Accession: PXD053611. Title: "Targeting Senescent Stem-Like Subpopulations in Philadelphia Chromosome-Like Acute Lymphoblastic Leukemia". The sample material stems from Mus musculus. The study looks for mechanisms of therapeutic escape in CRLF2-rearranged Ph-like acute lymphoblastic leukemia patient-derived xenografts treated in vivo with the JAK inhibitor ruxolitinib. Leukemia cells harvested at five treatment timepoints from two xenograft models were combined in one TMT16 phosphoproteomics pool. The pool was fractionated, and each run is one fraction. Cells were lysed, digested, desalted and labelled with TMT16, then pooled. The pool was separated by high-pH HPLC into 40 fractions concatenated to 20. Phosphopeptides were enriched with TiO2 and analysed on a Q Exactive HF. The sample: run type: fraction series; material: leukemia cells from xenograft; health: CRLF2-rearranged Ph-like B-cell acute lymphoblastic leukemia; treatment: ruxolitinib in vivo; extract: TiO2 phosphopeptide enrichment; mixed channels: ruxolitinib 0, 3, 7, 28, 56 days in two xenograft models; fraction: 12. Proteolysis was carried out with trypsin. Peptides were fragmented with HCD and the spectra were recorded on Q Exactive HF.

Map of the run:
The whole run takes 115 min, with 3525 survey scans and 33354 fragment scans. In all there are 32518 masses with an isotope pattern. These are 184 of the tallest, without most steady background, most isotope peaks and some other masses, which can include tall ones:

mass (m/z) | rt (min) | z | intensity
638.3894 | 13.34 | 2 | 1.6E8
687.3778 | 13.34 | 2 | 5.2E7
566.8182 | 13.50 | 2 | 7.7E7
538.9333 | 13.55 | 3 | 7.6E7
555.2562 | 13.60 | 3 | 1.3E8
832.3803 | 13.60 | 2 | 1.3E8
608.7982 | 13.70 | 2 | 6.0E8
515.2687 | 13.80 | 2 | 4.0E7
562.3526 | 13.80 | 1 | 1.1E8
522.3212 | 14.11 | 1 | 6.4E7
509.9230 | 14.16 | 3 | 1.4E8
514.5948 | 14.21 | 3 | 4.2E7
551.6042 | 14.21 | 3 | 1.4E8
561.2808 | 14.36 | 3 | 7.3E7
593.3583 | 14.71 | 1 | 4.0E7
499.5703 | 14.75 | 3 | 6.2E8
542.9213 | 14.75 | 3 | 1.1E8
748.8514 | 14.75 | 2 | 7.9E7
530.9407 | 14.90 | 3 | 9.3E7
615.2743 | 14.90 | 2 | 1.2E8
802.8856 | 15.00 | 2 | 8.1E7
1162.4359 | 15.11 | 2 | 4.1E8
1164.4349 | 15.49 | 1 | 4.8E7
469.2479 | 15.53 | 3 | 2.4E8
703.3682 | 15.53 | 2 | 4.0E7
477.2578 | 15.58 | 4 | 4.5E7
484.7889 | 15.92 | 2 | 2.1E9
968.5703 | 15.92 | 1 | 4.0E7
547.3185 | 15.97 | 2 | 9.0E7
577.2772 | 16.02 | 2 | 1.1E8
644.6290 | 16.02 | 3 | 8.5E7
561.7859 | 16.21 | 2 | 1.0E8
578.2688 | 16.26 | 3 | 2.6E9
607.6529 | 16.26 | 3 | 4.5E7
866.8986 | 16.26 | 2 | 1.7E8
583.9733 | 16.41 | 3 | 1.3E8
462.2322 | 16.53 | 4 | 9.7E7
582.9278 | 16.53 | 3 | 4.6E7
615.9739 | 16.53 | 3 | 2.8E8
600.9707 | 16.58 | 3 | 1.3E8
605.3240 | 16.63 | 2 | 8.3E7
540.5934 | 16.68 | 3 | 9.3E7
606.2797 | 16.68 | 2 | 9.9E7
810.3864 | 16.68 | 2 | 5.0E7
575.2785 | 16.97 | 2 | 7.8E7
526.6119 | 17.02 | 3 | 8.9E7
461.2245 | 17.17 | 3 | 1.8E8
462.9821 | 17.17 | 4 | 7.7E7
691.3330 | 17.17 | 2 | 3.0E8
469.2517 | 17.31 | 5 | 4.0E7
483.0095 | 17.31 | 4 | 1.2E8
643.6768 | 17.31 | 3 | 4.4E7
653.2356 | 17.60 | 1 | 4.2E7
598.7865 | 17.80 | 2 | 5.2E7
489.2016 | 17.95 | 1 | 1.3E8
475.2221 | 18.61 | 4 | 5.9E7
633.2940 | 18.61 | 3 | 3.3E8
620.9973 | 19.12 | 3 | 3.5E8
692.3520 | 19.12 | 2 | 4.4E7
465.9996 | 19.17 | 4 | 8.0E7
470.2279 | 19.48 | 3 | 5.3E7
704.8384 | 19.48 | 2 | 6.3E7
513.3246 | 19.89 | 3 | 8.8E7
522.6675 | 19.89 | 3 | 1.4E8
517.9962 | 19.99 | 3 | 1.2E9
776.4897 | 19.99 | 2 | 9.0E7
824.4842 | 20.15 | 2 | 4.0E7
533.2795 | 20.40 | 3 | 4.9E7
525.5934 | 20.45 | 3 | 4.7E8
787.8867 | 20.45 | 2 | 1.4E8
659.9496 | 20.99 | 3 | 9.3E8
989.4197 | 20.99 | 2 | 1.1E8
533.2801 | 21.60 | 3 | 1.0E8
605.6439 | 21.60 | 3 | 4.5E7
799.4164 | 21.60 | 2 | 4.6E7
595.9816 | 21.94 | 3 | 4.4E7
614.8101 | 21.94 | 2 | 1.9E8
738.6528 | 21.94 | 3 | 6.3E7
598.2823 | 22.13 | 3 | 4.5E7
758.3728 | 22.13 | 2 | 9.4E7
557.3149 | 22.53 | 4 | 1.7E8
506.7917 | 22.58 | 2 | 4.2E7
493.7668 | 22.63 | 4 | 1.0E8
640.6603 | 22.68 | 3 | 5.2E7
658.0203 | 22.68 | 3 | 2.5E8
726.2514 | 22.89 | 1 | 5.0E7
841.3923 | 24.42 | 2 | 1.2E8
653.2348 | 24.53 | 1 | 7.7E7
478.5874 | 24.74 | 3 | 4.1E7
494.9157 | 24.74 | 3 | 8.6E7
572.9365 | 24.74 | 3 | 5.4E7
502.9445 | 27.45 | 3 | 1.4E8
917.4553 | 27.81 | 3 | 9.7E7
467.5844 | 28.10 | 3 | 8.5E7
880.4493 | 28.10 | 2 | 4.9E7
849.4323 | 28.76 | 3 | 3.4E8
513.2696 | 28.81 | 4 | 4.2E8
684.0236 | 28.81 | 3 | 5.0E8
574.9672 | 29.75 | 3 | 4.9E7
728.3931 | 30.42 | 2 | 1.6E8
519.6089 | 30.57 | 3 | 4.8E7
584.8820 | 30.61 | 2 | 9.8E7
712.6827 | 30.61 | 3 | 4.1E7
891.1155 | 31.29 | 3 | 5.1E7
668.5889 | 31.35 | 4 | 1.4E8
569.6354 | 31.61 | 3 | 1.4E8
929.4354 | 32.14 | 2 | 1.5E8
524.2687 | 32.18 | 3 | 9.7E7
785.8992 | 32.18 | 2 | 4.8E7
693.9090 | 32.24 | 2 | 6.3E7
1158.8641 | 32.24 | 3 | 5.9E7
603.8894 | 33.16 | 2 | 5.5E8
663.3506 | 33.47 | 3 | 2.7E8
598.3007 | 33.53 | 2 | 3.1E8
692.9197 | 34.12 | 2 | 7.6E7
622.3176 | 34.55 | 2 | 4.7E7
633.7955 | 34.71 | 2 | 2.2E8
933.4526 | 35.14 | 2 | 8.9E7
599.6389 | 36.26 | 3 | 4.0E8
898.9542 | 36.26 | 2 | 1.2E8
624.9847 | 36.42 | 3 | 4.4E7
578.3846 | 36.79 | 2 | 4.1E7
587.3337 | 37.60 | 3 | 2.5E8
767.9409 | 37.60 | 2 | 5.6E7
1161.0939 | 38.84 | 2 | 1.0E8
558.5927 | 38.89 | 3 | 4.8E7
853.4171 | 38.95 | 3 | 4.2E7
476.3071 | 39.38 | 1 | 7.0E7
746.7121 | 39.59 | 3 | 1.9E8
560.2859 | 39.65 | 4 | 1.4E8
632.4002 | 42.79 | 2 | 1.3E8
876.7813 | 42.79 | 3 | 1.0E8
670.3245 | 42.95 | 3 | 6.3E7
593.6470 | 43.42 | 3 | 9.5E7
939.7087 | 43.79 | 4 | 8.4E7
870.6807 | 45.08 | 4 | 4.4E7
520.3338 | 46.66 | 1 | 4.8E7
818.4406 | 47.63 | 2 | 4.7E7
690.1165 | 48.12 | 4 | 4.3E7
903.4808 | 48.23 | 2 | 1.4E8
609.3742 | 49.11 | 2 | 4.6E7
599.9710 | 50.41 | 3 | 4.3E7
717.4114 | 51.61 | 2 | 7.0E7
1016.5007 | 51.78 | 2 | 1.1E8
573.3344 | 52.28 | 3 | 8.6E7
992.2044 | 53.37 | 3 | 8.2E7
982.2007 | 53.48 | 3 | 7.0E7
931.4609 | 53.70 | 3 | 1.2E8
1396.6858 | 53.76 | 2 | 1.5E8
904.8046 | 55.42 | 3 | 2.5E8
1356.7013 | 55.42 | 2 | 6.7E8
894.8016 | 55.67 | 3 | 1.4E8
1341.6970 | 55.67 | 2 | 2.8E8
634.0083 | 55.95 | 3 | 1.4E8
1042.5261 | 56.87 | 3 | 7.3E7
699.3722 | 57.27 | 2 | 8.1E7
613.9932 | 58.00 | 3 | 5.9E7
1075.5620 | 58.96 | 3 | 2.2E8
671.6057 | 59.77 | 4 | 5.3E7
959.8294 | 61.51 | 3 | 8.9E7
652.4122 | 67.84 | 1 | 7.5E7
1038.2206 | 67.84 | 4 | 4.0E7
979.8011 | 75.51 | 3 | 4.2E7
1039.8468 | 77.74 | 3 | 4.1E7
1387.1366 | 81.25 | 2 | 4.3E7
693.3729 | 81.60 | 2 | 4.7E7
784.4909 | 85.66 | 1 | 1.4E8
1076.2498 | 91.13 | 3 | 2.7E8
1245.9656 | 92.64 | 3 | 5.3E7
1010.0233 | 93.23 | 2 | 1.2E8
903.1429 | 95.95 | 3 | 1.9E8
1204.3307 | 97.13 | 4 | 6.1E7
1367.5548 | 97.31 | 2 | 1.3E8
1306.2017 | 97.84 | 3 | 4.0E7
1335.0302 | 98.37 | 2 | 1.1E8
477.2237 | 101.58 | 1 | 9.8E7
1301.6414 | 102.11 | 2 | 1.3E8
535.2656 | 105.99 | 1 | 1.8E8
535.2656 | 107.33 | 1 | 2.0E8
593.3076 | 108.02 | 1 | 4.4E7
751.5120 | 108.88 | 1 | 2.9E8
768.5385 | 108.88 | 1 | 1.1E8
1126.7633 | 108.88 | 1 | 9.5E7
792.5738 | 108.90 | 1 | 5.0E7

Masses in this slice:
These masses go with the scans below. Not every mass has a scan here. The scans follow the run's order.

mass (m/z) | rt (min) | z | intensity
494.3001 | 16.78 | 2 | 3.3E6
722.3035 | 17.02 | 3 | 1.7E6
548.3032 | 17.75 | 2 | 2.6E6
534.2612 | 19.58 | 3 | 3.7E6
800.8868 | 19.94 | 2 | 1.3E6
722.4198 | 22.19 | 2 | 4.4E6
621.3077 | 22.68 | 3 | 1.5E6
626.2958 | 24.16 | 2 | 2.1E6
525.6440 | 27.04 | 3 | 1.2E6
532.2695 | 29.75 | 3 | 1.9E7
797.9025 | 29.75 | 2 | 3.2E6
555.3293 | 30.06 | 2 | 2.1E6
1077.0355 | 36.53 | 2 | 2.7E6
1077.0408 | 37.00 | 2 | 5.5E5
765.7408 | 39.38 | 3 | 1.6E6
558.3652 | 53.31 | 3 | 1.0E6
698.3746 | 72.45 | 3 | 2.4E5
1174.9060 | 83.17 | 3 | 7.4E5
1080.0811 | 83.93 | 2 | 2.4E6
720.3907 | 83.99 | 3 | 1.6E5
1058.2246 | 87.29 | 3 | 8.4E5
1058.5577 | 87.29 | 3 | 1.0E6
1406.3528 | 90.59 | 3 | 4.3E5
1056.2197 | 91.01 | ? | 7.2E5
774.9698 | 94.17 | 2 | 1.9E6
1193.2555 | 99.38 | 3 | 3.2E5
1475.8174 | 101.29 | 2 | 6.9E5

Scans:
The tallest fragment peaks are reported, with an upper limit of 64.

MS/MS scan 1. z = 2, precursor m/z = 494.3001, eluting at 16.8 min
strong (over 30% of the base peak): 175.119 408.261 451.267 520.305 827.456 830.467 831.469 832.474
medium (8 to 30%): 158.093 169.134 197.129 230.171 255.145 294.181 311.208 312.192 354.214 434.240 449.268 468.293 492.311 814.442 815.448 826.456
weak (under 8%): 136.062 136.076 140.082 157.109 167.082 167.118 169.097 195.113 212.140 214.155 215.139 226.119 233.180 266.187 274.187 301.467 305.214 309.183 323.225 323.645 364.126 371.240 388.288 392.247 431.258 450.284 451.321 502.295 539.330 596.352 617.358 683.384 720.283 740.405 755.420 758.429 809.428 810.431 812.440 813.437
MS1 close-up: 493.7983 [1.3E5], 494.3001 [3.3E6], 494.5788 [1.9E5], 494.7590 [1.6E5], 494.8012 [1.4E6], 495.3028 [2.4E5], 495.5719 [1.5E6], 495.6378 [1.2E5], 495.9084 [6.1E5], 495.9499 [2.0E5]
Sequence: [TMTpro]-SGAPPVR
Conf.: 99%
Lower-ranked matches: nothing close
Fragment assignments: y1 = 175.119 | y2 = 274.187 | y3 = 371.240 | y4 = 468.293 | y5 = 539.330 | y6 = 596.352 | b1 = 392.247 | b2 = 449.268 | b3 = 520.305 | b4 = 617.358 | y1-H2O = 157.109 | y1-NH3 = 158.093 | y3-NH3 = 354.214 | y4-H2O = 450.284 | y4-NH3 = 451.267 | b2-H2O = 431.258 | b3-H2O = 502.295 | a3 = 492.311 | PP-CO internal = 167.118 | AP internal = 169.097 | PV-CO internal = 169.134 | PP internal = 195.113 | PV internal = 197.129 | GAP internal = 226.119 | PPV internal = 294.181 | tag ion = 305.214

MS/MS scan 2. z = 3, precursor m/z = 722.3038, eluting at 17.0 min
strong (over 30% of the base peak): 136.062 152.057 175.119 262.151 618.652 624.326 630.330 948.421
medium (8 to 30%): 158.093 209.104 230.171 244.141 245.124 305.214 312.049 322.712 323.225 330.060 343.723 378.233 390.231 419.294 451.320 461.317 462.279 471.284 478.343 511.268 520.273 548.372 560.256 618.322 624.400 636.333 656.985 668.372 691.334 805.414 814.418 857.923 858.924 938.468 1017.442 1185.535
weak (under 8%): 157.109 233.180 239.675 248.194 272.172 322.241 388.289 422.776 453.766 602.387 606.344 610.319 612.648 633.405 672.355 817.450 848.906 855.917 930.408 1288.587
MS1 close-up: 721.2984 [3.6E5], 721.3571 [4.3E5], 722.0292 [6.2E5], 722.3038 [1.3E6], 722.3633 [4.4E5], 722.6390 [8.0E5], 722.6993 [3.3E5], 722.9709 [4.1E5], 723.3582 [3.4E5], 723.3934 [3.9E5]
Sequence: no reliable match

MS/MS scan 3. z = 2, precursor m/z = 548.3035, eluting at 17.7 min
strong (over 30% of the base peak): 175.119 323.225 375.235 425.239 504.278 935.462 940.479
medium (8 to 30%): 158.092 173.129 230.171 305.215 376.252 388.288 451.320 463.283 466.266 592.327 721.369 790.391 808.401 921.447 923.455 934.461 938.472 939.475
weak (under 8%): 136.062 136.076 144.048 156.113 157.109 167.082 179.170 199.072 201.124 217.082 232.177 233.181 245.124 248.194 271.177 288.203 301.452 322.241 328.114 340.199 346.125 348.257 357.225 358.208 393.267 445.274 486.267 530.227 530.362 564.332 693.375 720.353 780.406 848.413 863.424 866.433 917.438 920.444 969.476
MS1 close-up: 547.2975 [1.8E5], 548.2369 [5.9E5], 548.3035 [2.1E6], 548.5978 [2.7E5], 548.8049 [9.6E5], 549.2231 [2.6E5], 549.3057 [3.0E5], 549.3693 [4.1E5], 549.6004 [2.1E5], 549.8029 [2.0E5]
Sequence: [TMTpro]-ASEESLR
Conf.: 99%
Lower-ranked matches: nothing close
Fragment assignments: y1 = 175.119 | y2 = 288.203 | y3 = 375.235 | y4 = 504.278 | y6 = 720.353 | b1 = 376.252 | b2 = 463.283 | b3 = 592.327 | b4 = 721.369 | b5 = 808.401 | y1-H2O = 157.109 | y1-NH3 = 158.092 | y2-NH3 = 271.177 | y3-H2O = 357.225 | y3-NH3 = 358.208 | y4-H2O = 486.267 | b2-H2O = 445.274 | b5-H2O = 790.391 | a1 = 348.257 | a3 = 564.332 | a4 = 693.375 | a5 = 780.406 | SEE-H2O internal = 328.114 | SEE internal = 346.125 | tag ion = 305.215

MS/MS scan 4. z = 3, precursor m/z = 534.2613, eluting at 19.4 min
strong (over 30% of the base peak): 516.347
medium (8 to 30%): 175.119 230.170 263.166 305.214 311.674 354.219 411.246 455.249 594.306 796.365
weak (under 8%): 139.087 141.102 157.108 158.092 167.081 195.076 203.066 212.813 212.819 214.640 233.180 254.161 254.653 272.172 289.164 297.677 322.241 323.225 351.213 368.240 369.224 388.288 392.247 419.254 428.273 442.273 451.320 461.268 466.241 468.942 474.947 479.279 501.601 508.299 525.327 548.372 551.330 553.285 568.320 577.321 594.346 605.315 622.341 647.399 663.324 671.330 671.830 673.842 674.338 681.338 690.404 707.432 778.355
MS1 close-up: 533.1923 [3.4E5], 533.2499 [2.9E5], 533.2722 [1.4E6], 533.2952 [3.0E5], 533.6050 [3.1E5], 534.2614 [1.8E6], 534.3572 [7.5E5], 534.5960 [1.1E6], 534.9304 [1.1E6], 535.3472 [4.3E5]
Sequence: [TMTpro]-SSDSDLS[Phospho]PPRR
Conf.: 99%
Lower-ranked matches: nothing close
Fragment assignments: y1 = 175.119 | y3 = 428.273 | y3 2+ = 214.640 | y4 = 525.327 | y4 2+ = 263.166 | b1 = 392.247 | b2 = 479.279 | b3 = 594.306 | b4 = 681.338 | b5 = 796.365 | y1-H2O = 157.108 | y1-NH3 = 158.092 | y3-NH3 = 411.246 | y4-NH3 = 508.299 | y4-NH3 2+ = 254.653 | y5-H3PO4 = 594.346 | y5-H3PO4 2+ = 297.677 | y6-H3PO4 = 707.432 | y6-H3PO4 2+ = 354.219 | y8-H3PO4 2+ = 455.249 | b2-H2O = 461.268 | b4-H2O = 663.324 | b5-H2O = 778.355 | prec-H3PO4 3+ = 501.601 | PPR internal = 351.213 | tag ion = 305.214

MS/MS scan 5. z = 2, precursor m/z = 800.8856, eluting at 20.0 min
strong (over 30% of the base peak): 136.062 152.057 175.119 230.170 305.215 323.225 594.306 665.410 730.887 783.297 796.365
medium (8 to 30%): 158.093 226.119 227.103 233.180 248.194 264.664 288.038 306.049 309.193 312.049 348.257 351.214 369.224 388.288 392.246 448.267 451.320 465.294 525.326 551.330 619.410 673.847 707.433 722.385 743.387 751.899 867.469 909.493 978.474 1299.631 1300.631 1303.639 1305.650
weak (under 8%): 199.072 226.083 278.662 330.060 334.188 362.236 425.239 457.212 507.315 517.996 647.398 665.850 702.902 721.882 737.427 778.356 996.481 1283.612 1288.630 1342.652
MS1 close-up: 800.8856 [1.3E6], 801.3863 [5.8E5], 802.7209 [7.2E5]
Same neutral mass as scan 4, in a different charge state. The peaks in common include that scan's b1, b3, b5, y1 and y4.
Sequence: [TMTpro]-SSDSDLS[Phospho]PPRR
Conf.: 99%
Lower-ranked matches: nothing close
Fragment assignments: y1 = 175.119 | y4 = 525.326 | b1 = 392.246 | b3 = 594.306 | b5 = 796.365 | y1-NH3 = 158.093 | y4-H2O = 507.315 | y6-H3PO4 = 707.433 | y8-H3PO4 = 909.493 | b5-H2O = 778.356 | b7-H3PO4 = 978.474 | prec-H3PO4 2+ = 751.899 | PPR internal = 351.214 | tag ion = 305.215

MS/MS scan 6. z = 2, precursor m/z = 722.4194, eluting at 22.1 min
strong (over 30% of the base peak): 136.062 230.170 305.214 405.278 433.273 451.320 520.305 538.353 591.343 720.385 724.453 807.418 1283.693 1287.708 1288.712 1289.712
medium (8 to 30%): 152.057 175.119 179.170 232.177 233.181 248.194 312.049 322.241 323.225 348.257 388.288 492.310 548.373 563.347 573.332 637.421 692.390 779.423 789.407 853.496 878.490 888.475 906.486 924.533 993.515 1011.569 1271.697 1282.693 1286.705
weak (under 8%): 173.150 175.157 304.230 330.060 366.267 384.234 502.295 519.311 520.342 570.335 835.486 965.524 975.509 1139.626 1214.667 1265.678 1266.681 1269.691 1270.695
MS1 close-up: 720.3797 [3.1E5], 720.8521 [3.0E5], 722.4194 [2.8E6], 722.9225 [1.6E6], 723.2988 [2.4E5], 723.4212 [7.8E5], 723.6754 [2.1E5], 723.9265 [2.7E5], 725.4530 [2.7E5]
Sequence: [TMTpro]-QSAESVSK[TMTpro]
Conf.: 99%
Lower-ranked matches: nothing close
Fragment assignments: y1 = 451.320 | y2 = 538.353 | y3 = 637.421 | y4 = 724.453 | y5 = 853.496 | y6 = 924.533 | y7 = 1011.569 | b1 = 433.273 | b2 = 520.305 | b3 = 591.343 | b4 = 720.385 | b5 = 807.418 | b6 = 906.486 | b7 = 993.515 | y2-H2O = 520.342 | y5-H2O = 835.486 | b2-H2O = 502.295 | b3-H2O = 573.332 | b5-H2O = 789.407 | b6-H2O = 888.475 | b7-H2O = 975.509 | a1 = 405.278 | a2 = 492.310 | a3 = 563.347 | a4 = 692.390 | a5 = 779.423 | a6 = 878.490 | a7 = 965.524 | tag ion = 305.214

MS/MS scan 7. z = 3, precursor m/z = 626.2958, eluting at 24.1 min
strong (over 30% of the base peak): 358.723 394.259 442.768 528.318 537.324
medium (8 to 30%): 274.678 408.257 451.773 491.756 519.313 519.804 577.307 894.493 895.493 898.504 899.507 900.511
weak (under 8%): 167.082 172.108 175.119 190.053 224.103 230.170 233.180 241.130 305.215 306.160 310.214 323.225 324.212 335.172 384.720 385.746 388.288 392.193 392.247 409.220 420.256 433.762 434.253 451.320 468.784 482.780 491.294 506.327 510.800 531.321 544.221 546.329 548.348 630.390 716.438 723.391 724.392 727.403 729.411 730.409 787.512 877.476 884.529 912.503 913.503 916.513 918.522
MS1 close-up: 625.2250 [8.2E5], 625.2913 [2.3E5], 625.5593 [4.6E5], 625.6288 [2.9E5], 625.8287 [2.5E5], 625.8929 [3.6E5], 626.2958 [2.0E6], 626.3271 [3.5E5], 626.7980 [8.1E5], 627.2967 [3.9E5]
Sequence: no peptide assigned

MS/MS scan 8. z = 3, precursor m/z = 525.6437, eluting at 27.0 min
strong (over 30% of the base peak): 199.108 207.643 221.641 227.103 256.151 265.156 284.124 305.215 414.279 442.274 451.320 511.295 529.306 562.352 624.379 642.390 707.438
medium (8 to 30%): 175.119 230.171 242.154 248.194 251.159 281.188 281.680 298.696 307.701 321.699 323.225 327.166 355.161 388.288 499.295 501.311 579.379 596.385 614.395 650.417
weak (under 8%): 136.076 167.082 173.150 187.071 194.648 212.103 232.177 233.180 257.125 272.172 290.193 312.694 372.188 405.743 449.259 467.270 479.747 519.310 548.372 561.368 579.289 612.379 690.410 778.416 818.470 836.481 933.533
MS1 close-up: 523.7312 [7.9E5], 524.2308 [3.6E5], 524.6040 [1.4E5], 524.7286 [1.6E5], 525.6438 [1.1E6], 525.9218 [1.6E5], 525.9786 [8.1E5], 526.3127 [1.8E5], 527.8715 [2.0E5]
Sequence: [TMTpro]-HSLPEGAQK[TMTpro]
Conf.: 99%
Lower-ranked matches: nothing close
Fragment assignments: y1 = 451.320 | y2 = 579.379 | y2 2+ = 290.193 | y3 = 650.417 | y4 = 707.438 | y5 = 836.481 | y6 = 933.533 | y6 2+ = 467.270 | b1 = 442.274 | b1 2+ = 221.641 | b2 = 529.306 | b2 2+ = 265.156 | b3 = 642.390 | b3 2+ = 321.699 | y2-H2O = 561.368 | y2-NH3 = 562.352 | y2-NH3 2+ = 281.680 | y4-NH3 = 690.410 | y5-H2O = 818.470 | b2-H2O = 511.295 | b2-H2O 2+ = 256.151 | b3-H2O = 624.379 | b3-H2O 2+ = 312.694 | a1 = 414.279 | a2 = 501.311 | a3 = 614.395 | EG internal = 187.071 | PE-CO internal = 199.108 | PE internal = 227.103 | GAQ internal = 257.125 | PEG internal = 284.124 | PEGA internal = 355.161 | tag ion = 305.215

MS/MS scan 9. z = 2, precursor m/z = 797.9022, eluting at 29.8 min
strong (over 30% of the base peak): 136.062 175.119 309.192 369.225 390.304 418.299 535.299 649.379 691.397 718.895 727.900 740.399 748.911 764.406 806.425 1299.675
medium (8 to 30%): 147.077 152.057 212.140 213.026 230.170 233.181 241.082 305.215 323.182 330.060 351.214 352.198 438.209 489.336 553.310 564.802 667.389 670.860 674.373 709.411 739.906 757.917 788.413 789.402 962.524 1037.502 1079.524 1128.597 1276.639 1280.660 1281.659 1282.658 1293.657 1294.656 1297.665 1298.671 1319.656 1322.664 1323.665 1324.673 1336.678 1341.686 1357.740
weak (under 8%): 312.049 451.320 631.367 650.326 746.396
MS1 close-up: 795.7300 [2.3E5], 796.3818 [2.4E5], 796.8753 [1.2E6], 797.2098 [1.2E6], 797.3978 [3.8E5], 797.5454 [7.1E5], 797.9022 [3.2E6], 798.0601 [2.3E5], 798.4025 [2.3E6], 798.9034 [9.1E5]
Sequence: [TMTpro]-LASDDRPS[Phospho]PPR
Conf.: 99%
Lower-ranked matches: nothing close
Fragment assignments: y1 = 175.119 | y3 = 369.225 | b1 = 418.299 | b2 = 489.336 | b4 = 691.397 | b5 = 806.425 | b6 = 962.524 | y3-H2O = 351.214 | y3-NH3 = 352.198 | y5-H3PO4 = 535.299 | y10-H3PO4 = 1079.524 | b5-H2O = 788.413 | b8-H3PO4 = 1128.597 | b8-H3PO4 2+ = 564.802 | a1 = 390.304 | prec-H3PO4 2+ = 748.911 | tag ion = 305.215

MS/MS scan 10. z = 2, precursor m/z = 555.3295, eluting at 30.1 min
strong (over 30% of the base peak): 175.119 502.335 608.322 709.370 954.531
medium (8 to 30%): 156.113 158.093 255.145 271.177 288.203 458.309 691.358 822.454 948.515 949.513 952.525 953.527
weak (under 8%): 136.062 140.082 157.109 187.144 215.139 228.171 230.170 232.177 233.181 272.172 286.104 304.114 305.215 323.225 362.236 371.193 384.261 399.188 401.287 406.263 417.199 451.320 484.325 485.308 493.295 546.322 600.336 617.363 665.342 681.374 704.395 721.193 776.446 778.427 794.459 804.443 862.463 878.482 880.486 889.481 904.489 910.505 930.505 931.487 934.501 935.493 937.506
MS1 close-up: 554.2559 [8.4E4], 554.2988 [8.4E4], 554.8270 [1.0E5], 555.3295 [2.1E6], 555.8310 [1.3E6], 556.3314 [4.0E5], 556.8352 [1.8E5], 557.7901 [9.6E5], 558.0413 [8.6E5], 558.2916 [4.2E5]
Sequence: [TMTpro]-TSDTIIR
Conf.: 99%
Lower-ranked matches: nothing close
Fragment assignments: y1 = 175.119 | y2 = 288.203 | y3 = 401.287 | y4 = 502.335 | y5 = 617.363 | y6 = 704.395 | b1 = 406.263 | b2 = 493.295 | b3 = 608.322 | b4 = 709.370 | b5 = 822.454 | y1-H2O = 157.109 | y1-NH3 = 158.093 | y2-NH3 = 271.177 | y3-NH3 = 384.261 | y4-H2O = 484.325 | y4-NH3 = 485.308 | y5-NH3 = 600.336 | b4-H2O = 691.358 | b5-H2O = 804.443 | a4 = 681.374 | a5 = 794.459 | prec-H2O 2+ = 546.322 | TI-CO internal = 187.144 | TI internal = 215.139 | SDT-H2O internal = 286.104 | SDT internal = 304.114 | SDTI internal = 417.199 | tag ion = 305.215

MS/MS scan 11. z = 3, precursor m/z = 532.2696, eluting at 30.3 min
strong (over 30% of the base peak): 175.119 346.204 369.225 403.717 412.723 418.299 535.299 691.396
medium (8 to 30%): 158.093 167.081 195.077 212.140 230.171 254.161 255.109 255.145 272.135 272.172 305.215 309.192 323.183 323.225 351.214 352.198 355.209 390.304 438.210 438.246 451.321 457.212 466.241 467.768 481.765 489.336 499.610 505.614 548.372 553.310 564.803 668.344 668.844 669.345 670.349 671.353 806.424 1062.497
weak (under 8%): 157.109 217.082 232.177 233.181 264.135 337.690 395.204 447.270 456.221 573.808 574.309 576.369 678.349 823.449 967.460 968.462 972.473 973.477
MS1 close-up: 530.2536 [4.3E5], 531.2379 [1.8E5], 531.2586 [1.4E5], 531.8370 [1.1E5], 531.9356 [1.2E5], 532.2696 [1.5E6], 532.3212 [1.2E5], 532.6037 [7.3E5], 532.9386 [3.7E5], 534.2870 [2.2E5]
The same neutral mass as scan 9, in a different charge state. Shared peaks include scan 9's b1, b2, b4, b5, y1 and y3.
Sequence: [TMTpro]-LASDDRPS[Phospho]PPR
Conf.: 99%
Lower-ranked matches: nothing close
Fragment assignments: y1 = 175.119 | y2 = 272.172 | y3 = 369.225 | b1 = 418.299 | b2 = 489.336 | b3 = 576.369 | b4 = 691.396 | b5 = 806.424 | b6 2+ = 481.765 | y1-H2O = 157.109 | y1-NH3 = 158.093 | y2-H2O = 254.161 | y2-NH3 = 255.145 | y3-H2O = 351.214 | y3-NH3 = 352.198 | y4-H3PO4 = 438.246 | y5-H3PO4 = 535.299 | y6-H3PO4 2+ = 346.204 | y7-H3PO4 2+ = 403.717 | b8-H3PO4 2+ = 564.803 | a1 = 390.304 | a3 = 548.372 | prec-H3PO4 3+ = 499.610 | DR internal = 272.135 | tag ion = 305.215

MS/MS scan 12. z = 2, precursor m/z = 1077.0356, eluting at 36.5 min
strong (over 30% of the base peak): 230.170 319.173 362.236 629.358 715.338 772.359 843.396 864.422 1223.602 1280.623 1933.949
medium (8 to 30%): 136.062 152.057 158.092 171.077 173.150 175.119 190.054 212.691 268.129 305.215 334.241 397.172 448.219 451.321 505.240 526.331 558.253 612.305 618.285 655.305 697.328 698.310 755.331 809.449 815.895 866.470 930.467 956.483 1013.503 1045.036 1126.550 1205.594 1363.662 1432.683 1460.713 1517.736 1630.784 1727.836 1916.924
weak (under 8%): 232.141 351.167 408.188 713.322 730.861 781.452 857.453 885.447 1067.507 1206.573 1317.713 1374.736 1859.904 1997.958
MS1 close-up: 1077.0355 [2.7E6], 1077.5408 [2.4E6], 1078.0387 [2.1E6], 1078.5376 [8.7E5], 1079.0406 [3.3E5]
Sequence: [TMTpro]-GPP[Oxidation]GPM[Oxidation]GPP[Oxidation]GLAGPP[Oxidation]GESGR
Conf.: 55%
Lower-ranked matches: [TMTpro]-GPP[Oxidation]GP[Oxidation]MGPP[Oxidation]GLAGPP[Oxidation]GESGR (confidence 10%)
Fragment assignments under the best match: y1 = 175.119 | y2 = 232.141 | y3 = 319.173 | y4 = 448.219 | y5 = 505.240 | y6 = 618.285 | y7 = 715.338 | y8 = 772.359 | y9 = 843.396 | y10 = 956.483 | y11 = 1013.503 | y12 = 1126.550 | y13 = 1223.602 | y13 2+ = 612.305 | y14 = 1280.623 | b1 = 362.236 | b4 = 629.358 | b7 = 930.467 | y1-NH3 = 158.092 | y7-H2O = 697.328 | y7-NH3 = 698.310 | y8-NH3 = 755.331 | y13-H2O = 1205.594 | y13-NH3 = 1206.573 | y15-CH4SO = 1363.662 | y16-CH4SO = 1460.713 | y17-CH4SO = 1517.736 | y18-CH4SO = 1630.784 | y19-CH4SO = 1727.836 | b6-CH4SO = 809.449 | b7-CH4SO = 866.470 | b12-CH4SO = 1317.713 | b13-CH4SO = 1374.736 | a1 = 334.241 | prec-CH4SO 2+ = 1045.036 | P[Oxidation]G internal = 171.077 | PP[Oxidation]G internal = 268.129 | PP[Oxidation]GE internal = 397.172 | tag ion = 305.215

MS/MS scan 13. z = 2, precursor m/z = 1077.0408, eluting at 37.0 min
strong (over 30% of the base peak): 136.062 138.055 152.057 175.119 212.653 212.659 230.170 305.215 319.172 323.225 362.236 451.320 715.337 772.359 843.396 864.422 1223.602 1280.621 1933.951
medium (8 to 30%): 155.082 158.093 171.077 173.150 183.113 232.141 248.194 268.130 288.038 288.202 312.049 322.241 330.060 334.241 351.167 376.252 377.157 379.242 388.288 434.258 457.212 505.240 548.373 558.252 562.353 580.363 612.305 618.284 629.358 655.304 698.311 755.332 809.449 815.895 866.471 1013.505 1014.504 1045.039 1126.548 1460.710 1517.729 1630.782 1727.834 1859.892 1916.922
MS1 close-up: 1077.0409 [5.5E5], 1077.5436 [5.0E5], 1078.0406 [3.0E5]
Sequence: [TMTpro]-GPP[Oxidation]GPM[Oxidation]GPP[Oxidation]GLAGPP[Oxidation]GESGR
Conf.: 60%
Lower-ranked matches: [TMTpro]-GPP[Oxidation]GP[Oxidation]MGPP[Oxidation]GLAGPP[Oxidation]GESGR (confidence 10%)
Fragment assignments under the best match: y1 = 175.119 | y2 = 232.141 | y3 = 319.172 | y5 = 505.240 | y6 = 618.284 | y7 = 715.337 | y8 = 772.359 | y9 = 843.396 | y11 = 1013.505 | y12 = 1126.548 | y13 = 1223.602 | y13 2+ = 612.305 | y14 = 1280.621 | b1 = 362.236 | b4 = 629.358 | y1-NH3 = 158.093 | y7-NH3 = 698.311 | y8-NH3 = 755.332 | y16-CH4SO = 1460.710 | y17-CH4SO = 1517.729 | y18-CH4SO = 1630.782 | y19-CH4SO = 1727.834 | b6-CH4SO = 809.449 | b7-CH4SO = 866.471 | a1 = 334.241 | prec-CH4SO 2+ = 1045.039 | PP[Oxidation]G internal = 268.130 | tag ion = 305.215 | y11 isotope = 1014.504

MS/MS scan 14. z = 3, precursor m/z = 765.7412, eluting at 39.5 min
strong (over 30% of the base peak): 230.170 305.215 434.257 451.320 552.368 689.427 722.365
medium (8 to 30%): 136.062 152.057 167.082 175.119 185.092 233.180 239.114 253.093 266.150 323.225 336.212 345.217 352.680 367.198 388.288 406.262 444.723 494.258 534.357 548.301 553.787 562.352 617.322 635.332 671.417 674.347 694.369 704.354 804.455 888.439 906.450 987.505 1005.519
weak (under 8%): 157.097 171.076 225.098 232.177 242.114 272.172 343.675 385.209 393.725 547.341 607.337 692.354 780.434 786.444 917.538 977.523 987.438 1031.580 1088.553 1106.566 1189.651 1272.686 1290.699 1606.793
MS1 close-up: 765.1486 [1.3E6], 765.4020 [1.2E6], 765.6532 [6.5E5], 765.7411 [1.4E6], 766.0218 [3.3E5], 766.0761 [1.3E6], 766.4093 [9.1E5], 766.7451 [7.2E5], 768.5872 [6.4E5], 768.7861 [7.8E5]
Sequence: [TMTpro]-ENSSPSVTSANLDHTK[TMTpro]
Conf.: 99%
Lower-ranked matches: nothing close
Fragment assignments: y1 = 451.320 | y2 = 552.368 | y3 = 689.427 | y3 2+ = 345.217 | y4 = 804.455 | y5 = 917.538 | y6 = 1031.580 | y8 = 1189.651 | y9 = 1290.699 | b1 = 434.257 | b2 = 548.301 | b3 = 635.332 | b4 = 722.365 | b6 = 906.450 | b7 = 1005.519 | b8 = 1106.566 | b13 = 1606.793 | y2-H2O = 534.357 | y3-H2O = 671.417 | y3-H2O 2+ = 336.212 | y4-H2O = 786.444 | y4-H2O 2+ = 393.725 | y9-H2O = 1272.686 | b3-H2O = 617.322 | b4-H2O = 704.354 | b6-H2O = 888.439 | b7-H2O = 987.505 | b8-H2O = 1088.553 | a1 = 406.262 | a3 = 607.337 | a4 = 694.369 | a7 = 977.523 | SP-CO internal = 157.097 | SP-H2O internal = 167.082 | SP internal = 185.092 | DH-CO internal = 225.098 | HT internal = 239.114 | DH internal = 253.093 | PSVT internal = 385.209 | tag ion = 305.215

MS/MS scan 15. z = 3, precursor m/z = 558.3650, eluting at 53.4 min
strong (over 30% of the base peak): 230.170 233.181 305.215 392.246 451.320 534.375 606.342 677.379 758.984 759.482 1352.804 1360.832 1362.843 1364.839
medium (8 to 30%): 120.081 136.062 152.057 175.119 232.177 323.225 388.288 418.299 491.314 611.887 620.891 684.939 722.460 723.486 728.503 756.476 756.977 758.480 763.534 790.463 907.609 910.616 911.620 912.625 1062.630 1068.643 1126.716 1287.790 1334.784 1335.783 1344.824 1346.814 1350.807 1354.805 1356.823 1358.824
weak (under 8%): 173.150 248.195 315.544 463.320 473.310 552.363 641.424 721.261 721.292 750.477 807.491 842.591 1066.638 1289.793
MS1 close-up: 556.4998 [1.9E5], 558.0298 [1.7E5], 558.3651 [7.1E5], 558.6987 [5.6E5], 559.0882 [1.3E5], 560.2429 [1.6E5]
Sequence: [TMTpro]-SVDALK[TMTpro]K[TMTpro]
Conf.: 99%
Lower-ranked matches: nothing close
Fragment assignments: y1 = 451.320 | y4 2+ = 534.375 | y6 2+ = 641.424 | b1 = 392.246 | b2 = 491.314 | b3 = 606.342 | b4 = 677.379 | b5 = 790.463 | b6 2+ = 611.887 | b2-H2O = 473.310 | a2 = 463.320 | prec-H2O 3+ = 552.363 | tag ion = 305.215

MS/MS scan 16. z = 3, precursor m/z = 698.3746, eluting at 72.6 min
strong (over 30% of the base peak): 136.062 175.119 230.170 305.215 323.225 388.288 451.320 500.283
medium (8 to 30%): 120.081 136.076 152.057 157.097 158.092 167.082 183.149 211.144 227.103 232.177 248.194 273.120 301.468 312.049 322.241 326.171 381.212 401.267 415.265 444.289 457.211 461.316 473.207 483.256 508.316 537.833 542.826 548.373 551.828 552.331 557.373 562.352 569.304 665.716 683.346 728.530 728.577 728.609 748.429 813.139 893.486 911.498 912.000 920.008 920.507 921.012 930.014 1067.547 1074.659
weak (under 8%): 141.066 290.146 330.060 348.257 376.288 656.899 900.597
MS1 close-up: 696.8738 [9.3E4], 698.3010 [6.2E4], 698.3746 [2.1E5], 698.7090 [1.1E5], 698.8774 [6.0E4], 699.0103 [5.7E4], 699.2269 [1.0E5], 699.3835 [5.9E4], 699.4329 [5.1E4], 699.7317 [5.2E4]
Sequence: [TMTpro]-RIPSAVSSPLNS[Phospho]PLDR
Conf.: 99%
Lower-ranked matches: nothing close
Fragment assignments: y1 = 175.119 | y2 = 290.146 | y4 = 500.283 | b1 = 461.316 | b5 2+ = 415.265 | b7 2+ = 508.316 | b8 2+ = 551.828 | b10 2+ = 656.899 | y1-NH3 = 158.092 | y2-NH3 = 273.120 | y4-NH3 = 483.256 | y5-H3PO4 = 569.304 | y6-H3PO4 = 683.346 | y8-H3PO4 = 893.486 | y10-H3PO4 = 1067.547 | b2-NH3 = 557.373 | b8-H2O 2+ = 542.826 | b12-H3PO4 2+ = 748.429 | prec-H3PO4 3+ = 665.716 | PLD internal = 326.171 | tag ion = 305.215 | b8 2+ isotope = 552.331

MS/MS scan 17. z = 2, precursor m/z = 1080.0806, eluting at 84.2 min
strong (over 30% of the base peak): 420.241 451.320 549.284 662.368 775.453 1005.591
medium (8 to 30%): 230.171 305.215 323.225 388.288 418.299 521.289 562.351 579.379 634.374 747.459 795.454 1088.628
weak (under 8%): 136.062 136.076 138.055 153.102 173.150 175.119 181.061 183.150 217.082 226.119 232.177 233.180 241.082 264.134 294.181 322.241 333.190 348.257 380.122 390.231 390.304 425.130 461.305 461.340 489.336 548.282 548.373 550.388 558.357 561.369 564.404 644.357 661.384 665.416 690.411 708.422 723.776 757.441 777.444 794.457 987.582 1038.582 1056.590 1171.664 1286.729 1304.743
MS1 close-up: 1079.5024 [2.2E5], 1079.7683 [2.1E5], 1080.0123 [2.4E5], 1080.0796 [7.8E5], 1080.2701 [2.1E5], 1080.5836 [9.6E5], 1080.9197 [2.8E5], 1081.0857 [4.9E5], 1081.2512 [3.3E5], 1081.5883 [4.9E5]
Sequence: [TMTpro]-DEILPTT[Phospho]PISEQK[TMTpro]
Conf.: 95%
Lower-ranked matches: nothing close
Fragment assignments: y1 = 451.320 | y2 = 579.379 | y3 = 708.422 | y4 = 795.454 | y6 = 1005.591 | b1 = 420.241 | b2 = 549.284 | b3 = 662.368 | b4 = 775.453 | y2-H2O = 561.369 | y2-NH3 = 562.351 | y3-H2O = 690.411 | y4-H2O = 777.444 | y6-H2O = 987.582 | y7-H3PO4 = 1088.628 | y9-H3PO4 = 1286.729 | b3-H2O = 644.357 | b4-H2O = 757.441 | b7-H3PO4 = 1056.590 | a2 = 521.289 | a3 = 634.374 | a4 = 747.459 | SE internal = 217.082 | PTT[Phospho] internal = 380.122 | tag ion = 305.215

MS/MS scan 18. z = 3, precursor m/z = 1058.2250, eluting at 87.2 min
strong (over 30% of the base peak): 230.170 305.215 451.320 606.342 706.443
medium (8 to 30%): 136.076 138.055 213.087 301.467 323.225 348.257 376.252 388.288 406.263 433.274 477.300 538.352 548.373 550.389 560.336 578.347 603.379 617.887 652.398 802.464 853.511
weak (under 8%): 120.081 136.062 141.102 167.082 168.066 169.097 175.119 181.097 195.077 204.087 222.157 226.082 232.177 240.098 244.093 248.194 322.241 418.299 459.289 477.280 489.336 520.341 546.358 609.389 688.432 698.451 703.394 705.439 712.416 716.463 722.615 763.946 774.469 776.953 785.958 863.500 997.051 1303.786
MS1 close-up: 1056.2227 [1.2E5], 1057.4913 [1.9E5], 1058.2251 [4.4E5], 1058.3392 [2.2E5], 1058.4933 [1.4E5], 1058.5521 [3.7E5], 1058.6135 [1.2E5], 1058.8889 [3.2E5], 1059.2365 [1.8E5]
Sequence: [TMTpro]-TAEPVK[TMTpro]S[Phospho]PTS[Phospho]PTQNLFPASK[TMTpro]
Conf.: 75%
Lower-ranked matches: [TMTpro]-TAEPVK[TMTpro]S[Phospho]PTSPT[Phospho]QNLFPASK[TMTpro] (confidence 10%); [TMTpro]-TAEPVK[TMTpro]S[Phospho]PT[Phospho]SPTQNLFPASK[TMTpro] (confidence 10%)
Fragment assignments under the best match: y1 = 451.320 | y2 = 538.352 | y3 = 609.389 | y4 = 706.443 | y5 = 853.511 | b1 = 406.263 | b2 = 477.300 | b3 = 606.342 | b4 = 703.394 | b5 = 802.464 | b6 2+ = 617.887 | y2-H2O = 520.341 | y4-H2O = 688.432 | b2-H2O = 459.289 | b7-H3PO4 = 1303.786 | b7-H3PO4 2+ = 652.398 | a3 = 578.347 | a5 = 774.469 | PA-CO internal = 141.102 | PA internal = 169.097 | Imm-F = 120.081 | tag ion = 305.215

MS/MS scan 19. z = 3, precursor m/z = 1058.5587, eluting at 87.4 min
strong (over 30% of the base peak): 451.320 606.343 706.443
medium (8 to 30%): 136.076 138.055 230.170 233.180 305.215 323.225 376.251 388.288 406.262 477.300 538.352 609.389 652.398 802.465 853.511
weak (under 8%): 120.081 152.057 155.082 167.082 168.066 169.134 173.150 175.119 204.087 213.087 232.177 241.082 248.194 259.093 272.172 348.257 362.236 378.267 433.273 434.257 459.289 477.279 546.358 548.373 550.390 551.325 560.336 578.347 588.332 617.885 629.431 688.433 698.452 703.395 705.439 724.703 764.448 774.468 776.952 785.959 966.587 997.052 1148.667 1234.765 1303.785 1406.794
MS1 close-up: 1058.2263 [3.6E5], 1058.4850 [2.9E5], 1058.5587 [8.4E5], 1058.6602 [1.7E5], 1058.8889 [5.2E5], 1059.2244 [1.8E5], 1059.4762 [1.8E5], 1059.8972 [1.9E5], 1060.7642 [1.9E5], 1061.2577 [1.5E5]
Sequence: [TMTpro]-TAEPVK[TMTpro]S[Phospho]PTS[Phospho]PTQNLFPASK[TMTpro] picked at isotope +1
Conf.: 85%
Lower-ranked matches: [TMTpro]-TAEPVK[TMTpro]S[Phospho]PT[Phospho]SPTQNLFPASK[TMTpro] picked at isotope +1 (confidence 10%)
Fragment assignments under the best match: y1 = 451.320 | y2 = 538.352 | y3 = 609.389 | y4 = 706.443 | y5 = 853.511 | y6 = 966.587 | y10 = 1406.794 | b1 = 406.262 | b2 = 477.300 | b3 = 606.343 | b4 = 703.395 | b5 = 802.465 | b6 = 1234.765 | b6 2+ = 617.885 | y4-H2O = 688.433 | b2-H2O = 459.289 | b3-H2O = 588.332 | b7-H3PO4 = 1303.785 | b7-H3PO4 2+ = 652.398 | a1 = 378.267 | a3 = 578.347 | a5 = 774.468 | PVK[TMTpro] internal = 629.431 | Imm-F = 120.081 | tag ion = 305.215

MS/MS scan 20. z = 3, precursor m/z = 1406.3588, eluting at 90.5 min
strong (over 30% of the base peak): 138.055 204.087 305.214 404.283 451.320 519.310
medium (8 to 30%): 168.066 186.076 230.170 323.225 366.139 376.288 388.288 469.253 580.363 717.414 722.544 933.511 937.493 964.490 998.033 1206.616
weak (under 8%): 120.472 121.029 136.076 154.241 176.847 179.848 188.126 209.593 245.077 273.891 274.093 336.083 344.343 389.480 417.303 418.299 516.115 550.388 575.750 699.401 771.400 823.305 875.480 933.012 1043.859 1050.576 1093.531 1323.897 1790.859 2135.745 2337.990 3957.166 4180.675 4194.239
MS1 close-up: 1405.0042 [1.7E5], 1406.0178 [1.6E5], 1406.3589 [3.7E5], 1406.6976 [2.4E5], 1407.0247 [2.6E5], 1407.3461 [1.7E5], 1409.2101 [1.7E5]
Sequence: [TMTpro]-VDPTYGLESSC[Carbamidomethyl]IAGTGPDEPEK[TMTpro]LEGS[Phospho]EEEK[TMTpro] picked at isotope +1
Conf.: 90%
Lower-ranked matches: nothing close
Fragment assignments: y1 = 451.320 | y2 = 580.363 | b1 = 404.283 | b2 = 519.310 | b4 = 717.414 | b6 = 937.493 | b7 = 1050.576 | y6-H3PO4 = 964.490 | y7-H3PO4 = 1093.531 | y8-H3PO4 = 1206.616 | y11-H3PO4 2+ = 933.012 | b4-H2O = 699.401 | a1 = 376.288 | Imm-Y = 136.076 | tag ion = 305.214 | y11-H3PO4 2+ isotope = 933.511

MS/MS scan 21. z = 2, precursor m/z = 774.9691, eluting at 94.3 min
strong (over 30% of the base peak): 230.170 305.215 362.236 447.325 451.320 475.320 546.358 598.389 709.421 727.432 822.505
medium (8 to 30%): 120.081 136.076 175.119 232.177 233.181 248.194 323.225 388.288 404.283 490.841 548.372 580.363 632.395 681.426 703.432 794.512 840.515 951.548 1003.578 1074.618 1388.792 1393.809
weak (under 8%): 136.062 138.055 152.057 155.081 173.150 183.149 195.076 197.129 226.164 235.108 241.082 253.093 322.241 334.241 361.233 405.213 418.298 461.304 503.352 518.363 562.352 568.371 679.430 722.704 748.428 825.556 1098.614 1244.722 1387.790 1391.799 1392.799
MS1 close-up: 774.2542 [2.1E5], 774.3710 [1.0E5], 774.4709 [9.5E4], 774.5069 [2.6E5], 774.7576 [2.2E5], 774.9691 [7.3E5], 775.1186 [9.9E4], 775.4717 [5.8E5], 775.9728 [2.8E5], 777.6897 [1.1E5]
Sequence: [TMTpro]-GIAYIEFK[TMTpro]
Conf.: 99%
Lower-ranked matches: nothing close
Fragment assignments: y1 = 451.320 | y2 = 598.389 | y3 = 727.432 | y4 = 840.515 | y5 = 1003.578 | y6 = 1074.618 | b1 = 362.236 | b2 = 475.320 | b3 = 546.358 | b4 = 709.421 | b5 = 822.505 | b6 = 951.548 | b7 = 1098.614 | a1 = 334.241 | a2 = 447.325 | a3 = 518.363 | a4 = 681.426 | a5 = 794.512 | AY internal = 235.108 | Imm-F = 120.081 | Imm-Y = 136.076 | tag ion = 305.215

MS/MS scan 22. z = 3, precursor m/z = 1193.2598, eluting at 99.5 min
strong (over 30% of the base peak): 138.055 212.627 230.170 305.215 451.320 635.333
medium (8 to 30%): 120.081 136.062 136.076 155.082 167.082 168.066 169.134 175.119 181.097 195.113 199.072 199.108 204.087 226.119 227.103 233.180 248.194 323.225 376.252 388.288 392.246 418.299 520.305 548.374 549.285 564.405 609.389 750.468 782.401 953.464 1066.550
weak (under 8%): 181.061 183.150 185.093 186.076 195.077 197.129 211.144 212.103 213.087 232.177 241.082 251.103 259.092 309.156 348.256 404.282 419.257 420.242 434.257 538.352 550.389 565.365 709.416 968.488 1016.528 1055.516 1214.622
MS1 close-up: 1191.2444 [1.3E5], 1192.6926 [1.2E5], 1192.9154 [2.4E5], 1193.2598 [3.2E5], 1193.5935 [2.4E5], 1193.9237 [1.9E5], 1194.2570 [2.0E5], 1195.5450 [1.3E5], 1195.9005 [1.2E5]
Sequence: [TMTpro]-SQDFGNLFSFPS[Phospho]YSQK[TMTpro]SEDDSAK[TMTpro] picked at isotope +1
Conf.: 35%
Lower-ranked matches: [TMTpro]-SQDFGNLFSFPSYS[Phospho]QK[TMTpro]SEDDSAK[TMTpro] picked at isotope +1 (confidence 35%); [TMTpro]-SQDFGNLFS[Phospho]FPSYSQK[TMTpro]SEDDSAK[TMTpro] picked at isotope +1 (confidence 10%)
Fragment assignments under the best match: y1 = 451.320 | y3 = 609.389 | y6 = 968.488 | y7 = 1055.516 | b1 = 392.246 | b2 = 520.305 | b3 = 635.333 | b4 = 782.401 | b6 = 953.464 | b7 = 1066.550 | y13-H3PO4 2+ = 1016.528 | Imm-F = 120.081 | Imm-Y = 136.076 | tag ion = 305.215

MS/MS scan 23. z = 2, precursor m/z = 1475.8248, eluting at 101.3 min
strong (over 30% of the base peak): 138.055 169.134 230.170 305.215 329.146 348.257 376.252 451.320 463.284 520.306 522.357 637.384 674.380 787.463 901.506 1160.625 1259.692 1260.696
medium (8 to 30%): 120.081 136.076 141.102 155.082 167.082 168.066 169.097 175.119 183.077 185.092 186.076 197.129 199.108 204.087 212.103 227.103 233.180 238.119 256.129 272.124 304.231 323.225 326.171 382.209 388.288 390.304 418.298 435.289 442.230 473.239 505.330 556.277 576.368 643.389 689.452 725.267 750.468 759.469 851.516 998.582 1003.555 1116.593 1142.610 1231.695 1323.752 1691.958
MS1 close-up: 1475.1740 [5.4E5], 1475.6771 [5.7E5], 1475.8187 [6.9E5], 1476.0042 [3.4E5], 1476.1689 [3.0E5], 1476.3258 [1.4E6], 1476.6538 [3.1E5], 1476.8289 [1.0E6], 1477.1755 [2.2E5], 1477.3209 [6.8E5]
Sequence: [TMTpro]-ASGPGLNTTGVPASLPVEFTIDAK[TMTpro]
Conf.: 99%
Lower-ranked matches: nothing close
Fragment assignments: y1 = 451.320 | y2 = 522.357 | y3 = 637.384 | y4 = 750.468 | y5 = 851.516 | y6 = 998.582 | y9 = 1323.752 | y13 = 1691.958 | b1 = 376.252 | b2 = 463.284 | b3 = 520.306 | b5 = 674.380 | b6 = 787.463 | b7 = 901.506 | b10 = 1160.625 | b11 = 1259.692 | y2-NH3 = 505.330 | b10-H2O = 1142.610 | a1 = 348.257 | a2 = 435.289 | a6 = 759.469 | a11 = 1231.695 | PA-CO internal = 141.102 | GP internal = 155.082 | PA internal = 169.097 | VP-CO internal = 169.134 | VP internal = 197.129 | GPG internal = 212.103 | PAS-H2O internal = 238.119 | PAS internal = 256.129 | PVE internal = 326.171 | PGLN internal = 382.209 | PVEF internal = 473.239 | Imm-F = 120.081 | tag ion = 305.215 | b11 isotope = 1260.696

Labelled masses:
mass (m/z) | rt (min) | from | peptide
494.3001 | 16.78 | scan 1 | [TMTpro]-SGAPPVR
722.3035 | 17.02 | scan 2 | unlabelled
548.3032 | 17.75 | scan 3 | [TMTpro]-ASEESLR
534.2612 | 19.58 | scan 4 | [TMTpro]-SSDSDLS[Phospho]PPRR
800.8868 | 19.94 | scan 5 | [TMTpro]-SSDSDLS[Phospho]PPRR
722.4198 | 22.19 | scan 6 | [TMTpro]-QSAESVSK[TMTpro]
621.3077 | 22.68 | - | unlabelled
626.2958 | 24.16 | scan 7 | unlabelled
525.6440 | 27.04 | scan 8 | [TMTpro]-HSLPEGAQK[TMTpro]
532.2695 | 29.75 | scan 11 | [TMTpro]-LASDDRPS[Phospho]PPR
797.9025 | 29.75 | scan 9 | [TMTpro]-LASDDRPS[Phospho]PPR
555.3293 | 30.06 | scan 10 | [TMTpro]-TSDTIIR
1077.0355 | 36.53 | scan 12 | [TMTpro]-GPP[Oxidation]GPM[Oxidation]GPP[Oxidation]GLAGPP[Oxidation]GESGR (uncertain)
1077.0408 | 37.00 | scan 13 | [TMTpro]-GPP[Oxidation]GPM[Oxidation]GPP[Oxidation]GLAGPP[Oxidation]GESGR (uncertain)
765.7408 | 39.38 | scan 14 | [TMTpro]-ENSSPSVTSANLDHTK[TMTpro]
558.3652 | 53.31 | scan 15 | [TMTpro]-SVDALK[TMTpro]K[TMTpro]
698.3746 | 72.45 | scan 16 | [TMTpro]-RIPSAVSSPLNS[Phospho]PLDR
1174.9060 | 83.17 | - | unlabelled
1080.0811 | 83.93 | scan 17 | [TMTpro]-DEILPTT[Phospho]PISEQK[TMTpro]
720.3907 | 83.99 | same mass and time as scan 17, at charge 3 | [TMTpro]-DEILPTT[Phospho]PISEQK[TMTpro]
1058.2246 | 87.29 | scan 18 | [TMTpro]-TAEPVK[TMTpro]S[Phospho]PTS[Phospho]PTQNLFPASK[TMTpro] (site uncertain)
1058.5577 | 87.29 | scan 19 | [TMTpro]-TAEPVK[TMTpro]S[Phospho]PTS[Phospho]PTQNLFPASK[TMTpro] picked at isotope +1 (site uncertain)
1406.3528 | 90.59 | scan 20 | [TMTpro]-VDPTYGLESSC[Carbamidomethyl]IAGTGPDEPEK[TMTpro]LEGS[Phospho]EEEK[TMTpro] picked at isotope +1
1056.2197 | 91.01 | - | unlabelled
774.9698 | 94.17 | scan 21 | [TMTpro]-GIAYIEFK[TMTpro]
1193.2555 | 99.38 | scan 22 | [TMTpro]-SQDFGNLFSFPS[Phospho]YSQK[TMTpro]SEDDSAK[TMTpro] picked at isotope +1 (only a guess)
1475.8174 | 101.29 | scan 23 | [TMTpro]-ASGPGLNTTGVPASLPVEFTIDAK[TMTpro]